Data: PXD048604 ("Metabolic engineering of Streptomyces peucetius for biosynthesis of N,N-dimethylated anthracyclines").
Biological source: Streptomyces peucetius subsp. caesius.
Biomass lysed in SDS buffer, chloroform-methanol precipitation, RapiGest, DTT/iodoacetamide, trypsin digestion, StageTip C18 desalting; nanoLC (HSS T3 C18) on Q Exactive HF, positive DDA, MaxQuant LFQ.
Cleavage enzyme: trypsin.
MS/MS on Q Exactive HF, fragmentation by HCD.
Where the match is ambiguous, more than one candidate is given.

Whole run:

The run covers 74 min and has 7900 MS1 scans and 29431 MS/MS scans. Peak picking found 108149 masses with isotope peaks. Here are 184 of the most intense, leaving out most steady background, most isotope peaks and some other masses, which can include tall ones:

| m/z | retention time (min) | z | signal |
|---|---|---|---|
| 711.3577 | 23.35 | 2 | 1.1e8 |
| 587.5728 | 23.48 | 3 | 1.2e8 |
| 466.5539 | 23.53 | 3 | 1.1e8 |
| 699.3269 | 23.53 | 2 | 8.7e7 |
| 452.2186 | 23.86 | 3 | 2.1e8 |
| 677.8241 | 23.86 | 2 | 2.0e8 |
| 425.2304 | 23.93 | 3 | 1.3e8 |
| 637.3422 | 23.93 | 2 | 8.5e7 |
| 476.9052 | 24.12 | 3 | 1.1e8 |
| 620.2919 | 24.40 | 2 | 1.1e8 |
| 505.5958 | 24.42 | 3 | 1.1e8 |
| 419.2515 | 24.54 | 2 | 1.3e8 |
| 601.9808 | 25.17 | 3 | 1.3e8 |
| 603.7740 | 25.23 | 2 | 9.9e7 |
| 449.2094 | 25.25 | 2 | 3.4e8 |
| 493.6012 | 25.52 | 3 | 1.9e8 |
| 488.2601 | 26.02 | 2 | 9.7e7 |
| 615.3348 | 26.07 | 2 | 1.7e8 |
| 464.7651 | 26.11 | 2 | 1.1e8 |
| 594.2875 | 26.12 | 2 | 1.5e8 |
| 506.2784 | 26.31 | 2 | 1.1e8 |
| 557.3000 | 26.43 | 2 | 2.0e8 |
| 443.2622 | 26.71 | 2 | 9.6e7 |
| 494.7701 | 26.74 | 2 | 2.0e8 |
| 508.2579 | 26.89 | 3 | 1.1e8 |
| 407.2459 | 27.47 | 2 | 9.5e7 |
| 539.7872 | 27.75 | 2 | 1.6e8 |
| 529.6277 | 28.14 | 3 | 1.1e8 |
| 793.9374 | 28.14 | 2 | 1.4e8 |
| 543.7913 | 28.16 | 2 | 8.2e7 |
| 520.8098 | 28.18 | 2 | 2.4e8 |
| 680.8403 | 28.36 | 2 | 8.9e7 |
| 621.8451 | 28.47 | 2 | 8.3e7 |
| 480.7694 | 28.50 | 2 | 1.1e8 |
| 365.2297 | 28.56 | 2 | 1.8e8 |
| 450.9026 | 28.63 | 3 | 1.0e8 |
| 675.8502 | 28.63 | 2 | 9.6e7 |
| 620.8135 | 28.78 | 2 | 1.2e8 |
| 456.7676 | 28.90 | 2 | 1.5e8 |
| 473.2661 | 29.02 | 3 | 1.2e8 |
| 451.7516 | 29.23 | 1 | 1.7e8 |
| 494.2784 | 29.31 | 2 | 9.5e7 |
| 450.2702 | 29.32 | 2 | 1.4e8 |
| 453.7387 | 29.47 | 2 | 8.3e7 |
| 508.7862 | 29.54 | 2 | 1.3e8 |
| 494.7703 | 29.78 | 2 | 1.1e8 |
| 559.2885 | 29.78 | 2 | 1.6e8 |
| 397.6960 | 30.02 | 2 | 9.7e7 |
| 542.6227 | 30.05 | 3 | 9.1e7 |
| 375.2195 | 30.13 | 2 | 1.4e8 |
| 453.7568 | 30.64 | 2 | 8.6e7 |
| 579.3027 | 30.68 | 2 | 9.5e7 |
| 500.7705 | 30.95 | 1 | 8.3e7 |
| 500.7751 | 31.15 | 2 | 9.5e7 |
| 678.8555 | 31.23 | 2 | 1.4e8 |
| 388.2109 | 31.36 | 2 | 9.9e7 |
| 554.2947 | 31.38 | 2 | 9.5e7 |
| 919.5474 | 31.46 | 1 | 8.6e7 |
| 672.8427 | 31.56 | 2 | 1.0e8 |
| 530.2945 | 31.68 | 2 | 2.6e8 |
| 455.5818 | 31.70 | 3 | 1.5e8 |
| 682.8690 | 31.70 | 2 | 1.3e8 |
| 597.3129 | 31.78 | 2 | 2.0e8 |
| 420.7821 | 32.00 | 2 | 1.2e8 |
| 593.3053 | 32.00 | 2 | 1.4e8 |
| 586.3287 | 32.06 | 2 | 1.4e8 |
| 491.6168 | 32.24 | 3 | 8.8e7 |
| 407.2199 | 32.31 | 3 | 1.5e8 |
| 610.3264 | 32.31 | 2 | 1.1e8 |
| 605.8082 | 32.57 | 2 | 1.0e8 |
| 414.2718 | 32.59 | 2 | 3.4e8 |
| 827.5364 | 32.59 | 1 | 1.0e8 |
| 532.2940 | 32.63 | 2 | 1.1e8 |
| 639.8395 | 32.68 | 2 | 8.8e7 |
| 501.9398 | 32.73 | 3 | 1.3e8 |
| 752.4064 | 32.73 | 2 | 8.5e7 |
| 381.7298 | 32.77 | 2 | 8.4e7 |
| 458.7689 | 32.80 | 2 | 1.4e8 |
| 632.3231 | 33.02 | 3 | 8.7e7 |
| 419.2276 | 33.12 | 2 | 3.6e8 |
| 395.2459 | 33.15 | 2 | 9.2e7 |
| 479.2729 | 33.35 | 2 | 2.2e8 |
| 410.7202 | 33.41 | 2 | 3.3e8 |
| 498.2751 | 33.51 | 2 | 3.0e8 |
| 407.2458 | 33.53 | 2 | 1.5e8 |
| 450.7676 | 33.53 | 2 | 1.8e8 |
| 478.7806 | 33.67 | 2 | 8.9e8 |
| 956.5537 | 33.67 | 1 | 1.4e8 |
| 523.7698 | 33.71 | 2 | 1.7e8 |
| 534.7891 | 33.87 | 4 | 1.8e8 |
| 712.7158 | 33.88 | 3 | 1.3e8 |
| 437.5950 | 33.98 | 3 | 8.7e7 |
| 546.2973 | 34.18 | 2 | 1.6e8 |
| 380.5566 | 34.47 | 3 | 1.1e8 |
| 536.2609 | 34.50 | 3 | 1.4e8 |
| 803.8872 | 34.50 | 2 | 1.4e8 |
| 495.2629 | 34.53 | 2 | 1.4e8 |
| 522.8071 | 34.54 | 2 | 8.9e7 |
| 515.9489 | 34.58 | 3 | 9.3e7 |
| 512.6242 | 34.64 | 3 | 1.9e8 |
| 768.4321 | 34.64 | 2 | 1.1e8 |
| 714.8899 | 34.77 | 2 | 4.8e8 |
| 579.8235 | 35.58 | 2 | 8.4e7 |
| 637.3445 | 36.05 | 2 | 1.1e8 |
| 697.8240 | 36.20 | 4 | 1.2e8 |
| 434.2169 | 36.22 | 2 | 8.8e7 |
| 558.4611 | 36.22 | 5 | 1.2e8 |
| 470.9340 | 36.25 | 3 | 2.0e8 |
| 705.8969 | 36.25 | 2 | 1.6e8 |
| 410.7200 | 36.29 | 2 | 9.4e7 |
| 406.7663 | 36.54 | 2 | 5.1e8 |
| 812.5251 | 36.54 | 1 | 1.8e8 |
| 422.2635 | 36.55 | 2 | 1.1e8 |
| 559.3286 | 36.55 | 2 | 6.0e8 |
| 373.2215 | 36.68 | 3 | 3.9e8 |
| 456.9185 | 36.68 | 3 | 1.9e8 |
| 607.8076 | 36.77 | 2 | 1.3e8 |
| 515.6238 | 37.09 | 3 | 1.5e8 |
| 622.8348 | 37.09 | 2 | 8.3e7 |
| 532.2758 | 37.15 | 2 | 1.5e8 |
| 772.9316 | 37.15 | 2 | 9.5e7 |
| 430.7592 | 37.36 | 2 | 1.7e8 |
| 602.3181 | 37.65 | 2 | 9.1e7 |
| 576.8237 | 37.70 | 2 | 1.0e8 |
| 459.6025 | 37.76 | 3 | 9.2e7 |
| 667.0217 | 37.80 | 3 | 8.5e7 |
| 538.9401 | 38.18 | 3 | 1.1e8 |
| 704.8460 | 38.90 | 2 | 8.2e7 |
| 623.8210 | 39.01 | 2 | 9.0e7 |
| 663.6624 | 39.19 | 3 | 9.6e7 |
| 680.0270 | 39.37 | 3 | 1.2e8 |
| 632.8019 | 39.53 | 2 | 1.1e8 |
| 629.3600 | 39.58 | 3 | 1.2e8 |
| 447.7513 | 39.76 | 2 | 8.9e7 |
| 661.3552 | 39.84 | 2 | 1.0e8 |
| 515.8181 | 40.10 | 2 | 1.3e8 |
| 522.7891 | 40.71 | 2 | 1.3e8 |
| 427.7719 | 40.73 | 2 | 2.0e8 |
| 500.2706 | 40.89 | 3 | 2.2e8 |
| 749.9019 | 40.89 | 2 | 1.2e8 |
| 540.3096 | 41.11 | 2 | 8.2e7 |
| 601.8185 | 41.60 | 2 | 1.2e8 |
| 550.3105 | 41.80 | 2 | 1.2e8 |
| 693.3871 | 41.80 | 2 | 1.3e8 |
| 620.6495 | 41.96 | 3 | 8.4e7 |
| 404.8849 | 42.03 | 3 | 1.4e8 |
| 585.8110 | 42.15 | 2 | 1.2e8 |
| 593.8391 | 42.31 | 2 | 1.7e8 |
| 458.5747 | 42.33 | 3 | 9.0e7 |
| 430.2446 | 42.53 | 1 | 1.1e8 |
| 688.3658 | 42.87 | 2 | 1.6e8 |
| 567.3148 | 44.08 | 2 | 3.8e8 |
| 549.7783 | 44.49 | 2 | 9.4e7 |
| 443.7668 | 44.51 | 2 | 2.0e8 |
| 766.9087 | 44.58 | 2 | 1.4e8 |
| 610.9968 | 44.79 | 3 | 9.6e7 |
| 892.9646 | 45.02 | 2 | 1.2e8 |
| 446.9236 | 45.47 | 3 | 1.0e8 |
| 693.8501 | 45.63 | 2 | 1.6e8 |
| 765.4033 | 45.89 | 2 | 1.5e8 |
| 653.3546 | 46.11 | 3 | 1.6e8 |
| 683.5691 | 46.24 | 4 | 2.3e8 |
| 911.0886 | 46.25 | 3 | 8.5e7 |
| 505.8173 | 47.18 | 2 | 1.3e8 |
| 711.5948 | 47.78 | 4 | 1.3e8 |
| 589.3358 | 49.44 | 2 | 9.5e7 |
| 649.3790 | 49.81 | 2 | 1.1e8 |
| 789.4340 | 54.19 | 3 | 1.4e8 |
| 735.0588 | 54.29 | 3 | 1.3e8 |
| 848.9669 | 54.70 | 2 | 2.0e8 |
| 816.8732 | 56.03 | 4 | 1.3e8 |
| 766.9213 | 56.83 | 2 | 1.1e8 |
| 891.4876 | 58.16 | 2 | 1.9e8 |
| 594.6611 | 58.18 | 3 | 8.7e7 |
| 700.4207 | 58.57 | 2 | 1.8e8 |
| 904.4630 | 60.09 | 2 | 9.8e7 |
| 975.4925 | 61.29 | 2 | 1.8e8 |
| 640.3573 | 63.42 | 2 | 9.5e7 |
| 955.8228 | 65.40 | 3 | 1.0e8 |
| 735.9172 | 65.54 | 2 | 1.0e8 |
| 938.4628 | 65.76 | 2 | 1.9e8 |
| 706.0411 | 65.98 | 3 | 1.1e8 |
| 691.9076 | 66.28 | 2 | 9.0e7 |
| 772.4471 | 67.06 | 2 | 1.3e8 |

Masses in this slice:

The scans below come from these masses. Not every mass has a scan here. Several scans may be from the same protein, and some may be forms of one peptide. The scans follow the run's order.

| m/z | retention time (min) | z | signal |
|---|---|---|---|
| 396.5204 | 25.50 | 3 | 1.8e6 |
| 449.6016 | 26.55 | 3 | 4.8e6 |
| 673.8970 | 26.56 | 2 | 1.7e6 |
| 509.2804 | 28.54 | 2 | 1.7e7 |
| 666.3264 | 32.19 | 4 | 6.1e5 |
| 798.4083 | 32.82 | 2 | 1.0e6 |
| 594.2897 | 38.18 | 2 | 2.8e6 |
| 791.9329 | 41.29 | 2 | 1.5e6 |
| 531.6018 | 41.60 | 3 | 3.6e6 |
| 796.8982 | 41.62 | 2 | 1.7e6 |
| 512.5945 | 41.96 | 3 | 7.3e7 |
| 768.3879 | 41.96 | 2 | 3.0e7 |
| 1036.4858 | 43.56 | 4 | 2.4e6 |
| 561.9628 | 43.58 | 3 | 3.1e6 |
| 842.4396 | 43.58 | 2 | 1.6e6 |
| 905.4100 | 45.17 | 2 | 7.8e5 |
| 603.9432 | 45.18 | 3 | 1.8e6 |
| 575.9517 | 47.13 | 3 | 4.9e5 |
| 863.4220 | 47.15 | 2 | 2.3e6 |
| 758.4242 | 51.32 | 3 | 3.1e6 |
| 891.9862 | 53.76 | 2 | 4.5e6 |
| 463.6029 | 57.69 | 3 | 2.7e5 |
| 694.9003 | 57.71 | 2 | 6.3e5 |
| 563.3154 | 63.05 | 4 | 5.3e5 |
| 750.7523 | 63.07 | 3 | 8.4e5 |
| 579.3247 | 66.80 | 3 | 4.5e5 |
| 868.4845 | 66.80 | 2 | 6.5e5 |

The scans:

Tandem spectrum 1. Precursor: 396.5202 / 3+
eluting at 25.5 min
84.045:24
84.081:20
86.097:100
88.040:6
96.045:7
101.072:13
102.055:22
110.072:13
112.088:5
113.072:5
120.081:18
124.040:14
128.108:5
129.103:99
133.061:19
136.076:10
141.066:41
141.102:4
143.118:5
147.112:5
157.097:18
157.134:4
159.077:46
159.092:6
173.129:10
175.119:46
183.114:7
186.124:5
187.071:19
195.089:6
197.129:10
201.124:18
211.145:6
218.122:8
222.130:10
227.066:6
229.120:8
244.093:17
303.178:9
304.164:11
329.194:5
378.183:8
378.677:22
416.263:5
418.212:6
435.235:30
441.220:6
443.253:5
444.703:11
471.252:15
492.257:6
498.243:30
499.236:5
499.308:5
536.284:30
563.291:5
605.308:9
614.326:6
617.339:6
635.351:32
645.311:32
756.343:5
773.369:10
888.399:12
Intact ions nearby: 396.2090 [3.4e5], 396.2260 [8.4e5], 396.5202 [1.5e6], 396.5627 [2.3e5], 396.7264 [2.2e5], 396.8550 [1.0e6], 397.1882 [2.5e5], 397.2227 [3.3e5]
Likeliest peptide: GEIDQFGHER
Probability correct: 99%
From: ATP-dependent 6-phosphofructokinase (pfkA, A0ABY6IBV3)
Annotated peaks: [(86.097, "imm L/I"), (175.119, "y1"), (159.077, "a2"), (645.311, "y5"), (498.243, "y4"), (84.045, "imm E-H2O"), (102.055, "imm E"), (378.677, "y6-NH3²⁺"), (187.071, "b2"), (120.081, "imm F"), (101.072, "imm Q"), (110.072, "imm H"), (888.399, "y7"), (304.164, "y2"), (444.703, "y7²⁺"), (773.369, "y6"), (378.183, "y6-H2O²⁺"), (441.220, "y3"), (88.040, "imm D"), (112.088, "imm R-NH3"), (756.343, "y6-NH3")]

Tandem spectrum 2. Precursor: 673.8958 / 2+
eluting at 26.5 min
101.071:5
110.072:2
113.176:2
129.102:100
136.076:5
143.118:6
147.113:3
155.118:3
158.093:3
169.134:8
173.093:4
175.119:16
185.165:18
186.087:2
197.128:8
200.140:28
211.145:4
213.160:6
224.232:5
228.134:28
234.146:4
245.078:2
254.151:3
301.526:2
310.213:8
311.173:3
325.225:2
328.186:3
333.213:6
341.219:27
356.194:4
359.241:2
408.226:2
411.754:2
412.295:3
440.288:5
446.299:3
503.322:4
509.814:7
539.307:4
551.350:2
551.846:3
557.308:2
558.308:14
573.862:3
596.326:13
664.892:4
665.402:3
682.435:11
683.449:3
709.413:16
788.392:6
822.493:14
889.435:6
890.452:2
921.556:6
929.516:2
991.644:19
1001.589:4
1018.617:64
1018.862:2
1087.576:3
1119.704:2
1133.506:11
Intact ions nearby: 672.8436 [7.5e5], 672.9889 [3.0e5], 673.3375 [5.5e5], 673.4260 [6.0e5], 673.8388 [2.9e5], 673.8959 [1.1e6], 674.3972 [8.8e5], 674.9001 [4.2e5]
Likeliest peptide: EAKPVILGHVQR
Probability correct: 90%
From: ATP-dependent 6-phosphofructokinase (pfkA, A0ABY6IBV3)
Annotated peaks: [(1018.617, "y9"), (709.413, "y6"), (175.119, "y1"), (822.493, "y7"), (596.326, "y5"), (310.213, "int(PVI)"), (509.814, "y9²⁺"), (921.556, "y8"), (101.071, "imm Q"), (539.307, "y4"), (664.892, "p-H2O²⁺"), (1001.589, "y9-NH3"), (173.093, "a2"), (573.862, "y10²⁺"), (311.173, "b3-H2O"), (158.093, "y1-NH3"), (411.754, "y7²⁺"), (110.072, "imm H"), (408.226, "b4-H2O"), (325.225, "int(KPV)")]
Looks chimeric with: LVDETNGEELAR [z=2] - b2 213.160, b3 328.186, y3 359.241, y7 788.392, y8 889.435, y10 1133.506

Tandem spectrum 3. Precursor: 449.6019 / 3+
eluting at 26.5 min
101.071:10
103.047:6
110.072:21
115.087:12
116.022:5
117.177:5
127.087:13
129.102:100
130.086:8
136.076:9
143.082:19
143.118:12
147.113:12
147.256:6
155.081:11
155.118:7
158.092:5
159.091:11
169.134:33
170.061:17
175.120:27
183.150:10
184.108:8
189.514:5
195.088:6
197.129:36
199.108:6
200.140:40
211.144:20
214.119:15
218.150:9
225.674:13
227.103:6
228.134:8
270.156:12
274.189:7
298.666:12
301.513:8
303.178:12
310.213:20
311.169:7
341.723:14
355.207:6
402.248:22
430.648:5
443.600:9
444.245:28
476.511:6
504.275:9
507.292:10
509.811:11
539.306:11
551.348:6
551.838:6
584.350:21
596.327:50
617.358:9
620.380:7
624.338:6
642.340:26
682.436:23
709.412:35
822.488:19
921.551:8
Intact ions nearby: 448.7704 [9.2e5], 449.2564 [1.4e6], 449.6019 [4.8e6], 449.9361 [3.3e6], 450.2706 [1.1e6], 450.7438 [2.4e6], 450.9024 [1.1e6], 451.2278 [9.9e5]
The same neutral mass as scan 2, at another charge and at about the same time. Recurring here: that scan's y1, y4, y5, y6, y7, y8 and y9²⁺.
Likeliest peptide: EAKPVILGHVQR
Probability correct: 99%
From: ATP-dependent 6-phosphofructokinase (pfkA, A0ABY6IBV3)
Annotated peaks: [(596.327, "y5"), (709.412, "y6"), (175.120, "y1"), (402.248, "y3"), (110.072, "imm H"), (310.213, "int(PVI)"), (822.488, "y7"), (270.156, "y4²⁺"), (298.666, "y5²⁺"), (303.178, "y2"), (509.811, "y9²⁺"), (539.306, "y4"), (507.292, "b5-H2O"), (101.071, "imm Q"), (443.600, "p-H2O³⁺"), (921.551, "y8"), (620.380, "b6-H2O"), (311.169, "b3-H2O"), (355.207, "y6²⁺"), (158.092, "y1-NH3")]

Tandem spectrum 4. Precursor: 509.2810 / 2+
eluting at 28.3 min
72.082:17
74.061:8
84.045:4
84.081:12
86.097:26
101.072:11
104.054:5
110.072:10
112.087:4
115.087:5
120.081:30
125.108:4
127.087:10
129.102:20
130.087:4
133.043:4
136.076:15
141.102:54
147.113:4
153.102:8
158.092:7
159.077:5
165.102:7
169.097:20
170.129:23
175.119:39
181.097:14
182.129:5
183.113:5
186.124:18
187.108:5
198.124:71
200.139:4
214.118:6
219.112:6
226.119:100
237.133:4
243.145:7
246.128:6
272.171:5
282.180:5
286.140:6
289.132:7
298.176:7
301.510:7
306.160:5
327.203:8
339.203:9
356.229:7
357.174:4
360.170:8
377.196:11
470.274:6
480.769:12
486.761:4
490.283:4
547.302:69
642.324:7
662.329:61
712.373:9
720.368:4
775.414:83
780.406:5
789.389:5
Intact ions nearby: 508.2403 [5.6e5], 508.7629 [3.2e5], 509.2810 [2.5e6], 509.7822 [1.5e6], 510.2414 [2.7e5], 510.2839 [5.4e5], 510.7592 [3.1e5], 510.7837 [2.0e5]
Likeliest peptide: GKGITAEWR
Probability correct: 40%
Annotated peaks: [(226.119, "b3-NH3"), (775.414, "y6"), (662.329, "y5"), (175.119, "y1"), (86.097, "imm L/I"), (169.097, "b2-NH3"), (186.124, "b2"), (480.769, "y8²⁺"), (84.081, "imm K-NH3"), (339.203, "b4-NH3"), (74.061, "imm T"), (158.092, "y1-NH3"), (356.229, "b4"), (243.145, "b3"), (84.045, "imm E-H2O"), (112.087, "imm R-NH3")]

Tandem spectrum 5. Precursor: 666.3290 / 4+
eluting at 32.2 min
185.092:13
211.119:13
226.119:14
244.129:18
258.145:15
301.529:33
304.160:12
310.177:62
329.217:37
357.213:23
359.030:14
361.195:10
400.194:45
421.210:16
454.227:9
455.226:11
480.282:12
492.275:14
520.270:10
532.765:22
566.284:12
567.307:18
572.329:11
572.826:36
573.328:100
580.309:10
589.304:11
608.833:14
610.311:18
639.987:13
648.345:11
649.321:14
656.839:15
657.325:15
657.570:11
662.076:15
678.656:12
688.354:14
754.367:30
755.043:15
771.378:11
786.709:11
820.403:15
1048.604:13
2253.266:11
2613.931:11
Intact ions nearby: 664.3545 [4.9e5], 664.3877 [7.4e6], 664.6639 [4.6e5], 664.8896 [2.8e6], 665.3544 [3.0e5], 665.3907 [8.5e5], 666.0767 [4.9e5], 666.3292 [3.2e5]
Likeliest peptide: ARGDARPPNEIPEDERDYYLER via the M+1 peak
Probability correct: 60%
Annotated peaks: [(400.194, "b4"), (532.765, "b10²⁺"), (610.311, "b6-NH3"), (211.119, "b2-NH3"), (304.160, "y2"), (589.304, "b11²⁺"), (786.709, "b20³⁺"), (580.309, "y4")]

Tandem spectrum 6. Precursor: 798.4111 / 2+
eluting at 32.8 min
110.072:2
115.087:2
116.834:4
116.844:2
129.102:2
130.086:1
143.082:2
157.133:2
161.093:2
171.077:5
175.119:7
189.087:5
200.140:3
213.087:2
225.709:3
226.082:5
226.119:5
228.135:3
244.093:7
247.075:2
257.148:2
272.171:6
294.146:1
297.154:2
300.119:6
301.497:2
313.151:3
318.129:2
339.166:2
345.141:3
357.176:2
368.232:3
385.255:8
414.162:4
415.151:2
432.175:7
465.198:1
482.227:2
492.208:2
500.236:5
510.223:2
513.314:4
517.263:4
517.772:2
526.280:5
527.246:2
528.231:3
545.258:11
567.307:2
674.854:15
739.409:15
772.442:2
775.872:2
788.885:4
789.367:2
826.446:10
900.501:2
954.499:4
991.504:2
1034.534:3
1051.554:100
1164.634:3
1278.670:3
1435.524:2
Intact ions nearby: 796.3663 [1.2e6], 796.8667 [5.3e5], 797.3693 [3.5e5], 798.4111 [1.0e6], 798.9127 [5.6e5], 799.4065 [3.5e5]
Likeliest peptide: STENLPQSPEQPLR
Probability correct: 90%
From: D-alanine--D-alanine ligase (ddl, A0ABY6ICB1)
Annotated peaks: [(1051.554, "y9"), (739.409, "y6"), (545.258, "b5"), (826.446, "y7"), (385.255, "y3"), (432.175, "b4"), (175.119, "y1"), (244.093, "int(EN)"), (300.119, "b3-H2O"), (189.087, "b2"), (226.119, "int(PQ)"), (526.280, "y9²⁺"), (171.077, "b2-H2O"), (226.082, "int(EN-H2O)"), (517.263, "a5"), (414.162, "b4-H2O"), (954.499, "y8"), (513.314, "y4"), (313.151, "int(PQS)"), (228.135, "int(NL)"), (345.141, "int(TEN)"), (528.231, "b5-NH3"), (1164.634, "y10"), (1278.670, "y11"), (200.140, "int(NL-CO)"), (368.232, "y3-NH3"), (1034.534, "y9-NH3"), (318.129, "b3"), (415.151, "b4-NH3"), (339.166, "int(ENL-H2O)"), (357.176, "int(ENL)"), (517.772, "y9-NH3²⁺"), (161.093, "a2"), (527.246, "b5-H2O")]

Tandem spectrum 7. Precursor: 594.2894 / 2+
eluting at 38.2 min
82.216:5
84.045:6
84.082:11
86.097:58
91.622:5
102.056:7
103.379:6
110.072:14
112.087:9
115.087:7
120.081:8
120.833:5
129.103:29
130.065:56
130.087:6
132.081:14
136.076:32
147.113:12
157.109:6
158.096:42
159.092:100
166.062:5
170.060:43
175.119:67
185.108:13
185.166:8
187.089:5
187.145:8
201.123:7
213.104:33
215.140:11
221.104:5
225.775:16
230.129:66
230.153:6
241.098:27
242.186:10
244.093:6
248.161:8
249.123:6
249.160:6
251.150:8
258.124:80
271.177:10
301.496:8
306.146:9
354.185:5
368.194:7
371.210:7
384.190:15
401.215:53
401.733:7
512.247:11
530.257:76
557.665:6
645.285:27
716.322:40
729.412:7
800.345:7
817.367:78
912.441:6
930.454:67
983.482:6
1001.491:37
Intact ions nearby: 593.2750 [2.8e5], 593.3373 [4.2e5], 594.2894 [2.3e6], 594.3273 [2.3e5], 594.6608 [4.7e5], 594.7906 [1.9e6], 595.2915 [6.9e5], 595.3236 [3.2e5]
Likeliest peptide: WALTADEPER
Probability correct: 99%
From: D-alanine--D-alanine ligase (ddl, A0ABY6ICB1)
Annotated peaks: [(159.092, "imm W"), (258.124, "b2"), (817.367, "y7"), (530.257, "y4"), (930.454, "y8"), (175.119, "y1"), (230.129, "a2"), (86.097, "imm L/I"), (401.215, "y3"), (716.322, "y6"), (1001.491, "y9"), (645.285, "y5"), (384.190, "y3-NH3"), (215.140, "int(LT)"), (512.247, "y4-H2O"), (112.087, "imm R-NH3"), (187.145, "int(LT-CO)"), (102.056, "imm E"), (371.210, "b3"), (800.345, "y7-NH3"), (983.482, "y9-H2O"), (912.441, "y8-H2O"), (84.045, "imm E-H2O"), (157.109, "y1-H2O")]

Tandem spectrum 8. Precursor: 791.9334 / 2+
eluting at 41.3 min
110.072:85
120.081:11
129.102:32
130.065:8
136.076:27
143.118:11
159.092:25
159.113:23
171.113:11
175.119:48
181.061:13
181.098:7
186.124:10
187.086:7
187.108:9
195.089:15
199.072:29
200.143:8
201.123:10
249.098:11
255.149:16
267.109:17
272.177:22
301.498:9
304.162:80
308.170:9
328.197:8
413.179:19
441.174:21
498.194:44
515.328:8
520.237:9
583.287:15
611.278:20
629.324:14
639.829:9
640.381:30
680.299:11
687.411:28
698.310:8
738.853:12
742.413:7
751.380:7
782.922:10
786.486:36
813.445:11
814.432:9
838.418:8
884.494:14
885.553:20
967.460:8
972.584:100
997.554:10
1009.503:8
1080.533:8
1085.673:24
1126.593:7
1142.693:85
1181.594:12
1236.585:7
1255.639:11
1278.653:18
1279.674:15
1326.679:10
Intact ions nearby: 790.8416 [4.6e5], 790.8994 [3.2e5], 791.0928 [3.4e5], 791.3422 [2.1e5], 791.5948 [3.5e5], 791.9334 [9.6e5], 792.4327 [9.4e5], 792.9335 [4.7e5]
Likeliest peptide: SSEHGISVVTAGAVLR
Probability correct: 99%
From: D-alanine--D-alanine ligase (ddl, A0ABY6ICB1)
Annotated peaks: [(972.584, "y10"), (110.072, "imm H"), (1142.693, "y12"), (175.119, "y1"), (498.194, "b5"), (786.486, "y8"), (640.381, "y13²⁺"), (687.411, "y7"), (1085.673, "y11"), (159.113, "int(SV-CO)"), (441.174, "b4"), (611.278, "b6"), (885.553, "y9"), (413.179, "a4"), (267.109, "int(EH)"), (583.287, "a6"), (195.089, "int(HG)"), (171.113, "int(GI)"), (143.118, "int(GI-CO)"), (249.098, "int(EH-H2O)"), (680.299, "b7-H2O"), (782.922, "p-H2O²⁺"), (201.123, "int(IS)"), (308.170, "int(HGI)"), (187.108, "int(SV)"), (515.328, "y5"), (698.310, "b7")]

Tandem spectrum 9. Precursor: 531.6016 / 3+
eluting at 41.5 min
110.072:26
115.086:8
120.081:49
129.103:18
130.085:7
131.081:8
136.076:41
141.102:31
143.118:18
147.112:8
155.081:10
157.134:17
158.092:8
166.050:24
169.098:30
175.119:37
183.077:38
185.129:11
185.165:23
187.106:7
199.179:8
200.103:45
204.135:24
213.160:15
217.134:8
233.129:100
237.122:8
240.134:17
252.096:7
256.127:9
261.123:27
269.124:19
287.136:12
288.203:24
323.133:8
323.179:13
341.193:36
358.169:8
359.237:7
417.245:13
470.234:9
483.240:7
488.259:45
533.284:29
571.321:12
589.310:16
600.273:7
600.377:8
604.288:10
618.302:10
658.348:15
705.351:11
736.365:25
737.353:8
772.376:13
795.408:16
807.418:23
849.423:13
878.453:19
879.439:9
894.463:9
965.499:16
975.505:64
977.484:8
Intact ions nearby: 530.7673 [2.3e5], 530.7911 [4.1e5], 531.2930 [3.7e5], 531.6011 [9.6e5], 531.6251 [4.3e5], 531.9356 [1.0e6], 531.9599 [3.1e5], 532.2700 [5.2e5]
Likeliest peptide: AQSAPYPAAFTFH(+57.02)K
Probability correct: 70%
Next best: AQSAPYPAAFTFHK(+57.02), probability 5%
Localization is not certain.
Annotated peaks for the leading candidate: [(233.129, "int(PY-CO)"), (975.505, "y8"), (120.081, "imm F"), (200.103, "b2"), (488.259, "y3"), (136.076, "imm Y"), (183.077, "b2-NH3"), (341.193, "y2"), (141.102, "int(AP-CO)"), (169.098, "int(AP)"), (261.123, "int(PY)"), (110.072, "imm H"), (736.365, "y5"), (807.418, "y6"), (269.124, "b3-H2O"), (878.453, "y7"), (129.103, "y1-H2O"), (240.134, "int(PAA)"), (589.310, "y4"), (287.136, "b3"), (618.302, "y10²⁺"), (256.127, "int(SAP)"), (358.169, "b4"), (147.112, "y1"), (130.085, "y1-NH3"), (600.273, "b6-H2O")]

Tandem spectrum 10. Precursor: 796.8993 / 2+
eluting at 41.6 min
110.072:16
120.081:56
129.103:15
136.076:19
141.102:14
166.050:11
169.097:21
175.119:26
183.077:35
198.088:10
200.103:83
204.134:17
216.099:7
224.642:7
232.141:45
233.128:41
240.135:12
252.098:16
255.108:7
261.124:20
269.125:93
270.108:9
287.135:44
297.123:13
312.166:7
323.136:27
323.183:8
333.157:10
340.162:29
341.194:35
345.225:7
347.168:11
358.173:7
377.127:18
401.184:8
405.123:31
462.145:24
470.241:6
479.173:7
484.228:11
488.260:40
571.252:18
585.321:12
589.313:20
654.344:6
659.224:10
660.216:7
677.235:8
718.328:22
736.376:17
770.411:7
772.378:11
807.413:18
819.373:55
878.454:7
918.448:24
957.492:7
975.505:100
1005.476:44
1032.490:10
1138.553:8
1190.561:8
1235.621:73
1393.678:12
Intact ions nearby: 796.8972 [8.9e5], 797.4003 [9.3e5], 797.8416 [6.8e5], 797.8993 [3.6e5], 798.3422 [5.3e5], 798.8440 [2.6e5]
Likeliest peptide: AQSAPYPAAFTFH(+57.02)K
Probability correct: 50%
Next best: AQSAPYPAAFTFHK(+57.02), probability 25%
Localization is not certain.
Annotated peaks for the leading candidate: [(975.505, "y8"), (269.125, "b3-H2O"), (200.103, "b2"), (1235.621, "y10"), (120.081, "imm F"), (287.135, "b3"), (233.128, "int(PY-CO)"), (488.260, "y3"), (183.077, "b2-NH3"), (341.194, "y2"), (340.162, "b4-H2O"), (169.097, "int(AP)"), (261.124, "int(PY)"), (589.313, "y4"), (136.076, "imm Y"), (807.413, "y6"), (736.376, "y5"), (110.072, "imm H"), (129.103, "y1-H2O"), (141.102, "int(AP-CO)"), (1393.678, "y12"), (240.135, "int(PAA)"), (198.088, "int(QS-H2O)"), (270.108, "b3-NH3"), (1138.553, "y9"), (323.183, "y2-H2O"), (878.454, "y7"), (216.099, "int(QS)"), (358.173, "b4"), (957.492, "y8-H2O")]

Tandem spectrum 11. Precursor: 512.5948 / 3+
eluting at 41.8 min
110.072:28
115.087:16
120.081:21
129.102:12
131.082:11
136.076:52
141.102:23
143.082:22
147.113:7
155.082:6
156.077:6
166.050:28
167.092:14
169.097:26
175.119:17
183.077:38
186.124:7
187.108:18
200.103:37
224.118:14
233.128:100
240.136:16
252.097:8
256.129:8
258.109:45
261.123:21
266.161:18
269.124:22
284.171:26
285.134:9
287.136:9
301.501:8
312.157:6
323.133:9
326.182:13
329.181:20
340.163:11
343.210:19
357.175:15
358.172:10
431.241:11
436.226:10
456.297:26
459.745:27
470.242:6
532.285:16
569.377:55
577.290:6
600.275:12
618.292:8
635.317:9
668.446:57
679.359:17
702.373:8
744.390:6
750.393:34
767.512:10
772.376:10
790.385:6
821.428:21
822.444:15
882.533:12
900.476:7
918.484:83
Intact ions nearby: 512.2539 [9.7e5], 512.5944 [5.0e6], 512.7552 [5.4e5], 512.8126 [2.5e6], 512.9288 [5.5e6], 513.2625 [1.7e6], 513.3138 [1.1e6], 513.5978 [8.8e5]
Likeliest peptide: AQSAPYPAAFTFHK
Probability correct: 99%
Annotated peaks: [(918.484, "y8"), (136.076, "imm Y"), (183.077, "b2-NH3"), (200.103, "b2"), (750.393, "y6"), (110.072, "imm H"), (459.745, "y8²⁺"), (284.171, "y2"), (269.124, "b3-H2O"), (821.428, "y7"), (120.081, "imm F"), (266.161, "y2-H2O"), (679.359, "y5"), (532.285, "y4"), (240.136, "int(PAA)"), (129.102, "y1-H2O"), (600.275, "b6-H2O"), (431.241, "y3"), (340.163, "b4-H2O"), (358.172, "b4"), (635.317, "int(PAAFTF)"), (287.136, "b3"), (256.129, "int(SAP)"), (618.292, "b6"), (900.476, "y8-H2O"), (147.113, "y1")]

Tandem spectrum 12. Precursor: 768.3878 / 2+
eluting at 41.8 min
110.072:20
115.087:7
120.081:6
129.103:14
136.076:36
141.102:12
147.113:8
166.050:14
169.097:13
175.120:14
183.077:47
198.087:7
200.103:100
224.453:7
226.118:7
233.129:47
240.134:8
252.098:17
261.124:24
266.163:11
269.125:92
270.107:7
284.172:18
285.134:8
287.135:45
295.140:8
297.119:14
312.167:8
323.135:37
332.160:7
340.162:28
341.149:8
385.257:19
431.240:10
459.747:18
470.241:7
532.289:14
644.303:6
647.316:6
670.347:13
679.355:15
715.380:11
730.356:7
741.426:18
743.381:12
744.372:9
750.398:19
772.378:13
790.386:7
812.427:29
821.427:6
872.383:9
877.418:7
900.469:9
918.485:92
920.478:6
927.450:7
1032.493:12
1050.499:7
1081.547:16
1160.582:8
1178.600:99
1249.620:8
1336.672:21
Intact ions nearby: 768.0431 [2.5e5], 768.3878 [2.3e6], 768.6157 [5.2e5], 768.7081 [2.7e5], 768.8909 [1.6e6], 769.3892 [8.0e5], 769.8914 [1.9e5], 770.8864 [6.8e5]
Same neutral mass as scan 11, at another charge and at about the same time. Shared peaks include scan 11's y2, y3, y4, y5, y6, y7, y8 and y8²⁺.
Likeliest peptide: AQSAPYPAAFTFHK
Probability correct: 99%
Annotated peaks: [(200.103, "b2"), (1178.600, "y10"), (269.125, "b3-H2O"), (918.485, "y8"), (233.129, "int(PY-CO)"), (183.077, "b2-NH3"), (287.135, "b3"), (136.076, "imm Y"), (340.162, "b4-H2O"), (261.124, "int(PY)"), (1336.672, "y12"), (110.072, "imm H"), (750.398, "y6"), (459.747, "y8²⁺"), (284.172, "y2"), (1081.547, "y9"), (679.355, "y5"), (532.289, "y4"), (129.103, "y1-H2O"), (169.097, "int(AP)"), (141.102, "int(AP-CO)"), (266.163, "y2-H2O"), (431.240, "y3"), (900.469, "y8-H2O"), (285.134, "int(FH)"), (240.134, "int(PAA)"), (1160.582, "y10-H2O"), (341.149, "b4-NH3"), (147.113, "y1"), (270.107, "b3-NH3"), (332.160, "int(APY)"), (120.081, "imm F"), (647.316, "int(PYPAAF)"), (821.427, "y7")]

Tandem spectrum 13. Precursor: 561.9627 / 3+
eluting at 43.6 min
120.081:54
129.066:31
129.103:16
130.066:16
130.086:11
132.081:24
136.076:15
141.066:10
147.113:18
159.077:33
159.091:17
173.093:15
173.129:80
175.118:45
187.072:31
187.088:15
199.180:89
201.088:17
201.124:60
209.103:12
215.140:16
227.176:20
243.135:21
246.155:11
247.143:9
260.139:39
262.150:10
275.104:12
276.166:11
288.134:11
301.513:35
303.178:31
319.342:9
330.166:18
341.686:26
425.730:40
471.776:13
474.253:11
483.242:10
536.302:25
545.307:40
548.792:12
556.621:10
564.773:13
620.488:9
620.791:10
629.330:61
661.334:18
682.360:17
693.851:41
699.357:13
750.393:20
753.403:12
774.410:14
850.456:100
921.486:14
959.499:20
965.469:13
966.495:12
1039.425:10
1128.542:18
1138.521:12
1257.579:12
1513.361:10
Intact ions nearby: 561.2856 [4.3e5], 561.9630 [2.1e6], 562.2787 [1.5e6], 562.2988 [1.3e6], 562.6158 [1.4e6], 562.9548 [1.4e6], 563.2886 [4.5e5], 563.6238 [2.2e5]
Likeliest peptide: LISLEYDPAHAEVAR
Probability correct: 99%
Annotated peaks: [(850.456, "y8"), (199.180, "a2"), (175.118, "y1"), (425.730, "y8²⁺"), (545.307, "y5"), (341.686, "y6²⁺"), (227.176, "b2"), (1128.542, "y10"), (330.166, "int(SLE)"), (661.334, "b12-H2O²⁺"), (682.360, "y6"), (136.076, "imm Y"), (564.773, "y10²⁺"), (965.469, "y9"), (1257.579, "y11"), (753.403, "y7"), (246.155, "y2"), (483.242, "y9²⁺"), (620.791, "y11-NH3²⁺")]

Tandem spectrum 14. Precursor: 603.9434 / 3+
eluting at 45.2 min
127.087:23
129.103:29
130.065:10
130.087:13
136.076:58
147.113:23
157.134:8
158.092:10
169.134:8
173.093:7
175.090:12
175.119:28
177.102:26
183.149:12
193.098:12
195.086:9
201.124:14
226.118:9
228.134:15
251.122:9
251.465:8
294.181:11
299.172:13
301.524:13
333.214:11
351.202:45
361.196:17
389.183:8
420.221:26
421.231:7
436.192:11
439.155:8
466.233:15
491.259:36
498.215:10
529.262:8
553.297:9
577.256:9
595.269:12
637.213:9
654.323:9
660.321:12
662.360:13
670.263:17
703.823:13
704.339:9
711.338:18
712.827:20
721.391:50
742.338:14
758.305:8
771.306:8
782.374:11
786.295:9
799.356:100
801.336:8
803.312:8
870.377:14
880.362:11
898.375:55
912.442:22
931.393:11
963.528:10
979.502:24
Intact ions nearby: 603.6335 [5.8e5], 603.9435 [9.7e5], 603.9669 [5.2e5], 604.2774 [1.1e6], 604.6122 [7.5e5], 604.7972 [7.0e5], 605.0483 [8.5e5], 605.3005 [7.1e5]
Likeliest peptide: AMTGHGDEVIGFEDGFK
Probability correct: 99%
From: ATP-dependent 6-phosphofructokinase (pfkA, A0ABY6IBV3)
Annotated peaks: [(799.356, "y7"), (898.375, "b9"), (351.202, "y3"), (129.103, "y1-H2O"), (147.113, "y1"), (912.442, "y8"), (670.263, "b7"), (466.233, "y4"), (870.377, "a9"), (742.338, "y6"), (130.087, "y1-NH3"), (595.269, "y5"), (175.090, "a2"), (880.362, "b9-H2O"), (294.181, "y2"), (498.215, "b5"), (577.256, "y5-H2O"), (439.155, "int(HGDE)")]

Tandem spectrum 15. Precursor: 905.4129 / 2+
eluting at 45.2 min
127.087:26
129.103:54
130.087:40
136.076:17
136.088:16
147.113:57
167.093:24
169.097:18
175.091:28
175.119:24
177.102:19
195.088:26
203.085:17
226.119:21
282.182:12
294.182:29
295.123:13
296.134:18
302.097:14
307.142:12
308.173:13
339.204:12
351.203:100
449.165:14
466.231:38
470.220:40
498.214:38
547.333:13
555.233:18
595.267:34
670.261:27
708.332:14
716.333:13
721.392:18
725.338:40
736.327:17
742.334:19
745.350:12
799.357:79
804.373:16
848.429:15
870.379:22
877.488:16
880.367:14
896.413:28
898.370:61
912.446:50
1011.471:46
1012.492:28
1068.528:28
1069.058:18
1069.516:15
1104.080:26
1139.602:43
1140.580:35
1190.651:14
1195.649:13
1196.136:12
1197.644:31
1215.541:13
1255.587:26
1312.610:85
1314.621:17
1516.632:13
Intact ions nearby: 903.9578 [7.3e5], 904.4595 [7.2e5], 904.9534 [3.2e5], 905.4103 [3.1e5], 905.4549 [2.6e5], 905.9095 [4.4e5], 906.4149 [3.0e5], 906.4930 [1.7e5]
The same neutral mass as scan 14, at another charge and at about the same time. Shared peaks include scan 14's y1, y2, y3, y4, y5, y6, y7 and y8.
Likeliest peptide: AMTGHGDEVIGFEDGFK
Probability correct: 99%
From: ATP-dependent 6-phosphofructokinase (pfkA, A0ABY6IBV3)
Annotated peaks: [(351.203, "y3"), (1312.610, "y12"), (799.357, "y7"), (898.370, "b9"), (147.113, "y1"), (129.103, "y1-H2O"), (912.446, "y8"), (1011.471, "b10"), (470.220, "a5"), (130.087, "y1-NH3"), (725.338, "y13²⁺"), (498.214, "b5"), (466.231, "y4"), (595.267, "y5"), (294.182, "y2"), (175.091, "a2"), (896.413, "p-H2O²⁺"), (670.261, "b7"), (195.088, "int(GH)"), (1255.587, "y11"), (167.093, "int(GH-CO)"), (870.379, "a9"), (742.334, "y6"), (555.233, "b6"), (296.134, "int(TGH)"), (203.085, "b2"), (804.373, "y15²⁺"), (880.367, "b9-H2O"), (449.165, "int(GFED)"), (302.097, "int(GDE)"), (1215.541, "b12"), (1516.632, "b15"), (716.333, "y13-H2O²⁺")]

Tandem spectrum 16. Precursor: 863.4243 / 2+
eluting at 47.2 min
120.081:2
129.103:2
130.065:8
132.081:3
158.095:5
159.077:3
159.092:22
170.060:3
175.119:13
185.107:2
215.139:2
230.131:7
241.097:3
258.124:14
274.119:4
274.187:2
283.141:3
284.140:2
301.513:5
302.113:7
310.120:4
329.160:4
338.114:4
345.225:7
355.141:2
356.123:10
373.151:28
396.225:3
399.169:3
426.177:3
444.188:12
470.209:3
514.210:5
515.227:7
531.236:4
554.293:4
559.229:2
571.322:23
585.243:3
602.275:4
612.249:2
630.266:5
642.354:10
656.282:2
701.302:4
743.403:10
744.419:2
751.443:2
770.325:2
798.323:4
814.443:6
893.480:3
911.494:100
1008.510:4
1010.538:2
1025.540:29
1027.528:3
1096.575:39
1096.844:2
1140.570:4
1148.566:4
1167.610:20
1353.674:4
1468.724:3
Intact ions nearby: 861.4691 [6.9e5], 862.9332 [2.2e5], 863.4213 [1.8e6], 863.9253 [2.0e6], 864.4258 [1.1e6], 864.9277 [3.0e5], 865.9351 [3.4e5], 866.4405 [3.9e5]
Likeliest peptide: WADWAANPATAPEAVR
Probability correct: 99%
Annotated peaks: [(911.494, "y9"), (1096.575, "y11"), (1025.540, "y10"), (373.151, "b3"), (571.322, "y5"), (159.092, "imm W"), (1167.610, "y12"), (258.124, "b2"), (175.119, "y1"), (444.188, "int(ADWA)"), (642.354, "y6"), (743.403, "y7"), (230.131, "a2"), (302.113, "int(DW)"), (345.225, "y3"), (814.443, "y8"), (158.095, "y1-NH3"), (630.266, "b5"), (329.160, "int(WAA)"), (798.323, "b7-NH3"), (531.236, "a4"), (1353.674, "y13"), (602.275, "a5"), (701.302, "b6"), (1008.510, "y10-NH3"), (554.293, "y5-NH3"), (274.119, "int(DW-CO)"), (1468.724, "y14"), (893.480, "y9-H2O"), (283.141, "int(ANP)"), (612.249, "b5-H2O"), (559.229, "b4"), (274.187, "y2"), (355.141, "b3-H2O")]

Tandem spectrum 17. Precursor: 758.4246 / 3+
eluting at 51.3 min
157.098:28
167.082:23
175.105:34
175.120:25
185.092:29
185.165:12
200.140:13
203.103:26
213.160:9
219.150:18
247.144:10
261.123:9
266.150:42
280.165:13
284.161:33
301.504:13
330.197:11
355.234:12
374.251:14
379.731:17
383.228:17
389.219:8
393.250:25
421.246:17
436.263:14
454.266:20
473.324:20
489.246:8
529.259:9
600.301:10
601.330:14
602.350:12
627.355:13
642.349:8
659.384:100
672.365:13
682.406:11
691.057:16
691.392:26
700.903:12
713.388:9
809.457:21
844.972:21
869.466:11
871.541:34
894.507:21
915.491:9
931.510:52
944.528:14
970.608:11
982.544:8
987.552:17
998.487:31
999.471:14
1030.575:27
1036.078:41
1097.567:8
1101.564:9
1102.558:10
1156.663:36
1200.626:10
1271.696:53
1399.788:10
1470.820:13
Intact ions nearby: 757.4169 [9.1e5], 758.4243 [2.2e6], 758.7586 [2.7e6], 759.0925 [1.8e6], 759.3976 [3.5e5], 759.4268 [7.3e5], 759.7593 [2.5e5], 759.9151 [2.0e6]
Likeliest peptide: no confident match

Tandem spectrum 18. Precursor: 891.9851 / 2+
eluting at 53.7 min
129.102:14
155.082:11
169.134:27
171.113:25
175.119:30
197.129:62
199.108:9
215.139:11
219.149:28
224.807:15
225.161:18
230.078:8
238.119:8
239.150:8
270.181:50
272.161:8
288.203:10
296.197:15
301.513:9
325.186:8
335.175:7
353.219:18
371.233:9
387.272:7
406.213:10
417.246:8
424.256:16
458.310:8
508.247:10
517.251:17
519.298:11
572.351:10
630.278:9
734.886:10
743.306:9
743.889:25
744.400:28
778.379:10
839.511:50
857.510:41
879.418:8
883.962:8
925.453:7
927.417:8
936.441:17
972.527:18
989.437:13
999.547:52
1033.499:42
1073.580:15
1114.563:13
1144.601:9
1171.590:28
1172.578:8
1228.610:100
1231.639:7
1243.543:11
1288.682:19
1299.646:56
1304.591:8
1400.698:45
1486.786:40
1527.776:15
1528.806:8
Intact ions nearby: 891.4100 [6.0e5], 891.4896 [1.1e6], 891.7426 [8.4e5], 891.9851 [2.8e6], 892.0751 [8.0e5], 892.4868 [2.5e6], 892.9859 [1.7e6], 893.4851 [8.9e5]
Likeliest peptide: IGVLTAGGDC(+57.02)PGLNAVIR
Probability correct: 99%
From: ATP-dependent 6-phosphofructokinase (pfkA, A0ABY6IBV3)
Annotated peaks: [(1228.610, "y12"), (1299.646, "y13"), (999.547, "y9"), (270.181, "b3"), (839.511, "y8"), (1400.698, "y14"), (175.119, "y1"), (1171.590, "y11"), (171.113, "b2"), (1114.563, "y10"), (572.351, "y5"), (288.203, "y2"), (230.078, "int(GGD)"), (458.310, "y4"), (387.272, "y3")]

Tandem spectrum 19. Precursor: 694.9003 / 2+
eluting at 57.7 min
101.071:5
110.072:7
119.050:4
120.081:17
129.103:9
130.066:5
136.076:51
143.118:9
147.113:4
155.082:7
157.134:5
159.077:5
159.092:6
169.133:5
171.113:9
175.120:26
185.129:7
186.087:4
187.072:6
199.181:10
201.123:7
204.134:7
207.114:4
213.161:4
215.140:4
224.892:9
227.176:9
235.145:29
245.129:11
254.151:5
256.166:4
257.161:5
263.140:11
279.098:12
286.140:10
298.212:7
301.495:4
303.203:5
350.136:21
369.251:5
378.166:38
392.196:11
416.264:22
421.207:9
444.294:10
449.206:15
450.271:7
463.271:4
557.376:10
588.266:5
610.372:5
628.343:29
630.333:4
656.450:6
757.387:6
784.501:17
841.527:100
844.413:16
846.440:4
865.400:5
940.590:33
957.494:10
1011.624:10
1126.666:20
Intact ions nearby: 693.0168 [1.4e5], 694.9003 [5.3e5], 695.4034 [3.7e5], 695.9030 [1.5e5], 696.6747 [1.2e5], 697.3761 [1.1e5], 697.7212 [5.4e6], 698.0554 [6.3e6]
Likeliest peptide: VYDAVGGAVLGLVR
Probability correct: 99%
Annotated peaks: [(841.527, "y9"), (136.076, "imm Y"), (378.166, "b3"), (940.590, "y10"), (235.145, "a2"), (175.120, "y1"), (350.136, "int(YDA)"), (1126.666, "y12"), (784.501, "y8"), (449.206, "b4"), (279.098, "int(YD)"), (245.129, "b2-H2O"), (263.140, "b2"), (286.140, "int(DAV)"), (444.294, "y4"), (557.376, "y5"), (1011.624, "y11"), (143.118, "int(AV-CO)"), (421.207, "a4"), (171.113, "int(AV)"), (187.072, "int(DA)"), (656.450, "y6"), (257.161, "y2-NH3"), (159.077, "int(DA-CO)"), (213.161, "int(VL)"), (186.087, "int(GGA)")]
Looks chimeric with: LLAALTEAGGQVLSEPDGALR [z=3] - b2 227.176, b3 298.212, b4 369.251, y4 416.264, y6 628.343, y7 757.387, y8 844.413

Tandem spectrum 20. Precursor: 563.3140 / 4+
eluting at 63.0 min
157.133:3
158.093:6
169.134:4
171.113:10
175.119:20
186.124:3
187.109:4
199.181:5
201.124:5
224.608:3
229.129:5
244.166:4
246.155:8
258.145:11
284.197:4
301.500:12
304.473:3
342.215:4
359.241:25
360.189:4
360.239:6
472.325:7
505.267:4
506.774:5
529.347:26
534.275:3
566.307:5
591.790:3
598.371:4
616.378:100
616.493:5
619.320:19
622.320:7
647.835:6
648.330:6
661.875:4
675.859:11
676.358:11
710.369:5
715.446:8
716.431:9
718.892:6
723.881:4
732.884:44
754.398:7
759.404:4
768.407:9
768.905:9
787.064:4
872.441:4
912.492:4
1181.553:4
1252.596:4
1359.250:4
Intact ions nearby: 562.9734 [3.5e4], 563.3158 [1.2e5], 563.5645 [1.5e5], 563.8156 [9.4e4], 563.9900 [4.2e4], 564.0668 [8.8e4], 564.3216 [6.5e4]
Likeliest peptide: GLLDGHYRPLDLNAVSGILAR
Probability correct: 99%
From: ATP-dependent 6-phosphofructokinase (pfkA, A0ABY6IBV3)
Annotated peaks: [(616.378, "y6"), (732.884, "b13²⁺"), (529.347, "y5"), (359.241, "y3"), (175.119, "y1"), (619.320, "b11²⁺"), (676.358, "b12²⁺ isotope"), (675.859, "b12²⁺"), (258.145, "int(AVS)"), (171.113, "b2"), (768.905, "b14²⁺ isotope"), (768.407, "b14²⁺"), (246.155, "y2"), (715.446, "y7"), (472.325, "y4"), (158.093, "y1-NH3"), (229.129, "y2-NH3"), (723.881, "b13-H2O²⁺"), (187.109, "int(VS)"), (284.197, "b3"), (759.404, "b14-H2O²⁺"), (505.267, "b9²⁺"), (598.371, "y6-H2O"), (342.215, "y3-NH3")]

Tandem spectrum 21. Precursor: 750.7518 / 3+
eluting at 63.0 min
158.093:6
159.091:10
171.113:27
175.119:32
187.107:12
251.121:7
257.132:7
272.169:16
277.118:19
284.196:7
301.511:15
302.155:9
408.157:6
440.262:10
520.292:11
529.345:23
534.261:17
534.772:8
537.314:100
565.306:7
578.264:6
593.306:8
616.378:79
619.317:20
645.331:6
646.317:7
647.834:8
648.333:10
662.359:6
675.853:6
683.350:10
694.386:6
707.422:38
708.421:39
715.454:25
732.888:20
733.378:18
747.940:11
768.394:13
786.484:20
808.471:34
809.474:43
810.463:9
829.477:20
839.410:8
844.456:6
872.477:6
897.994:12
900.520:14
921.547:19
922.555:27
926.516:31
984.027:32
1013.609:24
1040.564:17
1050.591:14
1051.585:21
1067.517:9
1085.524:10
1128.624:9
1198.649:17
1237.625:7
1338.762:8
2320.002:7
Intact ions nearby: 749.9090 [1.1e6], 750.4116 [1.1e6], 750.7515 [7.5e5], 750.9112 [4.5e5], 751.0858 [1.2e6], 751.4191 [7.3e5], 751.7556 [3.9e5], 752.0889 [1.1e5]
The same neutral mass as scan 20, in a different charge state and at about the same time. Recurring here: scan 20's b11²⁺, b12²⁺, b13²⁺, b14²⁺, y1, y5, y6 and y7.
Likeliest peptide: GLLDGHYRPLDLNAVSGILAR
Probability correct: 99%
From: ATP-dependent 6-phosphofructokinase (pfkA, A0ABY6IBV3)
Annotated peaks: [(616.378, "y6"), (984.027, "y18²⁺"), (175.119, "y1"), (926.516, "y17²⁺"), (171.113, "b2"), (715.454, "y7"), (1013.609, "y10"), (529.345, "y5"), (786.484, "y8"), (619.317, "b11²⁺"), (732.888, "b13²⁺"), (829.477, "y15²⁺"), (1040.564, "y19²⁺"), (900.520, "y9"), (768.394, "b14²⁺"), (897.994, "y16²⁺"), (187.107, "int(VS)"), (747.940, "y14²⁺"), (1128.624, "y11"), (593.306, "b6"), (1338.762, "y13"), (1237.625, "b11"), (284.196, "b3"), (565.306, "a6"), (158.093, "y1-NH3"), (675.853, "b12²⁺")]
Looks chimeric with: LGMFELTGLPPAPR [z=2] - y2 272.169, b3 302.155, y4 440.262, y5 537.314, b5 578.264, y7 707.422, y8 808.471, y9 921.547, y10 1050.591

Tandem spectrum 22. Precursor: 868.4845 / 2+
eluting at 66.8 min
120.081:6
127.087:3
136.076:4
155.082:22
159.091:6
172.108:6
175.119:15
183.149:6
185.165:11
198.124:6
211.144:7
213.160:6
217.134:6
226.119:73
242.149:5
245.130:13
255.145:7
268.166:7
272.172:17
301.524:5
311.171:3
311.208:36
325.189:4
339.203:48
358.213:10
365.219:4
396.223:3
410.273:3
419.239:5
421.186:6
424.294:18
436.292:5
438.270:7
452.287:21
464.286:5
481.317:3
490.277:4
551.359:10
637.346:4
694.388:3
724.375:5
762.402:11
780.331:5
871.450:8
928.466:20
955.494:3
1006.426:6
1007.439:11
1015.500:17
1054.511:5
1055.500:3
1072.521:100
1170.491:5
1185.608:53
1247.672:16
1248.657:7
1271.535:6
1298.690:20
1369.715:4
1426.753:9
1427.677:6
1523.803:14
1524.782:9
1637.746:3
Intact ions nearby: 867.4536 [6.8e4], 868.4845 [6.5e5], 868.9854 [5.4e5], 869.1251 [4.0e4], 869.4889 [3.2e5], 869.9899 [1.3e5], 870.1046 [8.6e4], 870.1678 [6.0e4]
Likeliest peptide: VLPGALLGSGFSFAFPR
Probability correct: 99%
Annotated peaks: [(1072.521, "y10"), (226.119, "int(PGA)"), (1185.608, "y11"), (339.203, "int(LPGA)"), (155.082, "int(PG)"), (452.287, "int(PGALL)"), (1298.690, "y12"), (928.466, "y8"), (1015.500, "y9"), (272.172, "y2"), (175.119, "y1"), (1523.803, "y15"), (245.130, "int(FP)"), (185.165, "a2"), (762.402, "y15²⁺"), (551.359, "b6"), (1426.753, "y14"), (871.450, "y7"), (211.144, "int(LP)"), (255.145, "y2-NH3"), (268.166, "int(LPG)"), (438.270, "b5"), (217.134, "int(FP-CO)"), (120.081, "imm F"), (183.149, "int(LP-CO)"), (213.160, "b2"), (419.239, "y3"), (724.375, "y6"), (242.149, "int(GAL)"), (1054.511, "y10-H2O"), (1369.715, "y13"), (637.346, "y5"), (490.277, "y4"), (410.273, "a5"), (1055.500, "y10-NH3"), (127.087, "int(PG-CO)")]

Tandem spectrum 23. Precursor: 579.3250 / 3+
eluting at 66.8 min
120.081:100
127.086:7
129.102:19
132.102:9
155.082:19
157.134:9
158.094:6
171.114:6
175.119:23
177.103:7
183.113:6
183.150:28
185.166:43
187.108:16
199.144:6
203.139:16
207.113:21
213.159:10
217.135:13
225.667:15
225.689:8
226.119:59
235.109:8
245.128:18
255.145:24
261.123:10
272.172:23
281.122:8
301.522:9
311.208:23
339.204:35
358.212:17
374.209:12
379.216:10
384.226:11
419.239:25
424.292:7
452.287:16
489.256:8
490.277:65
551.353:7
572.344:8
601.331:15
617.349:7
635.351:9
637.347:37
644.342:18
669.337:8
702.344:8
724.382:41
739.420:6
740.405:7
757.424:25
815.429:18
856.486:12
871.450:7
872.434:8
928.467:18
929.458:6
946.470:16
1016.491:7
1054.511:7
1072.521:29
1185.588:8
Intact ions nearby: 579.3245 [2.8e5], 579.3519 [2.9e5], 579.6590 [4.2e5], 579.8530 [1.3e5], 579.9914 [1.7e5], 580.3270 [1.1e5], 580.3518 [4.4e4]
The same neutral mass as scan 22, in a different charge state and at about the same time. Recurring here: scan 22's y3, y4, y5, y6, y7, y8, y10 and y11.
Likeliest peptide: VLPGALLGSGFSFAFPR
Probability correct: 99%
Annotated peaks: [(120.081, "imm F"), (490.277, "y4"), (226.119, "int(PGA)"), (185.166, "a2"), (724.382, "y6"), (637.347, "y5"), (339.204, "int(LPGA)"), (1072.521, "y10"), (419.239, "y3"), (255.145, "y2-NH3"), (175.119, "y1"), (272.172, "y2"), (207.113, "int(FS-CO)"), (155.082, "int(PG)"), (245.128, "int(FP)"), (928.467, "y8"), (452.287, "int(PGALL)"), (217.135, "int(FP-CO)"), (213.159, "b2"), (1185.588, "y11"), (235.109, "int(FS)"), (551.353, "b6"), (1054.511, "y10-H2O"), (127.086, "int(PG-CO)"), (871.450, "y7"), (158.094, "y1-NH3"), (171.114, "int(LG)")]

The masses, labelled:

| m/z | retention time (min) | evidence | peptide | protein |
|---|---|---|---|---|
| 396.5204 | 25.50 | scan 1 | GEIDQFGHER | pfkA |
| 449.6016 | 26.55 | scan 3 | EAKPVILGHVQR | pfkA |
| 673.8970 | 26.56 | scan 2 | EAKPVILGHVQR | pfkA |
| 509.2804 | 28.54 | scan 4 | GKGITAEWR (only a guess) | - |
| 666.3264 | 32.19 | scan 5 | ARGDARPPNEIPEDERDYYLER via the M+1 peak (uncertain) | - |
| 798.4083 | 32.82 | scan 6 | STENLPQSPEQPLR | ddl |
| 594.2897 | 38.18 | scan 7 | WALTADEPER | ddl |
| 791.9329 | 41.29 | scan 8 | SSEHGISVVTAGAVLR | ddl |
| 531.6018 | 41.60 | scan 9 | AQSAPYPAAFTFH(+57.02)K (uncertain) | - |
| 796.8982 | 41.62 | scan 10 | AQSAPYPAAFTFH(+57.02)K (uncertain) | - |
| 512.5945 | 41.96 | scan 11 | AQSAPYPAAFTFHK | - |
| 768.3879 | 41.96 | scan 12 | AQSAPYPAAFTFHK | - |
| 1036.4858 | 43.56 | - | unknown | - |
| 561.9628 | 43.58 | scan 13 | LISLEYDPAHAEVAR | - |
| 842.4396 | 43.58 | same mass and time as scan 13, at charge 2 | LISLEYDPAHAEVAR | - |
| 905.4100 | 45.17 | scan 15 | AMTGHGDEVIGFEDGFK | pfkA |
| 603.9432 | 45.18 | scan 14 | AMTGHGDEVIGFEDGFK | pfkA |
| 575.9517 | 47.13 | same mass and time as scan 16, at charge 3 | WADWAANPATAPEAVR | - |
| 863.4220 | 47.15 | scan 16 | WADWAANPATAPEAVR | - |
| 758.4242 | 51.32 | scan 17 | unknown | - |
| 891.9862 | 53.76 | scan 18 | IGVLTAGGDC(+57.02)PGLNAVIR | pfkA |
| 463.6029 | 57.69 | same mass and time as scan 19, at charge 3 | VYDAVGGAVLGLVR | - |
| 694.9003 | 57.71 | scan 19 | VYDAVGGAVLGLVR | - |
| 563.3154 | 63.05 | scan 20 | GLLDGHYRPLDLNAVSGILAR | pfkA |
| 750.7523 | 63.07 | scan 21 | GLLDGHYRPLDLNAVSGILAR | pfkA |
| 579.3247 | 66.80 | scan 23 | VLPGALLGSGFSFAFPR | - |
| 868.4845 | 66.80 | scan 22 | VLPGALLGSGFSFAFPR | - |

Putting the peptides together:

- Scans 1, 2, 3, 14, 15, 18, 20 and 21: 5 peptides of ATP-dependent 6-phosphofructokinase (pfkA, A0ABY6IBV3). These scans cover residues 3-20, 26-63, 236-245 and 264-275 of its 341 residues.
- Scans 6, 7 and 8: 3 peptides of D-alanine--D-alanine ligase (ddl, A0ABY6ICB1). These scans cover residues 2-15, 27-42 and 62-71 of its 385 residues.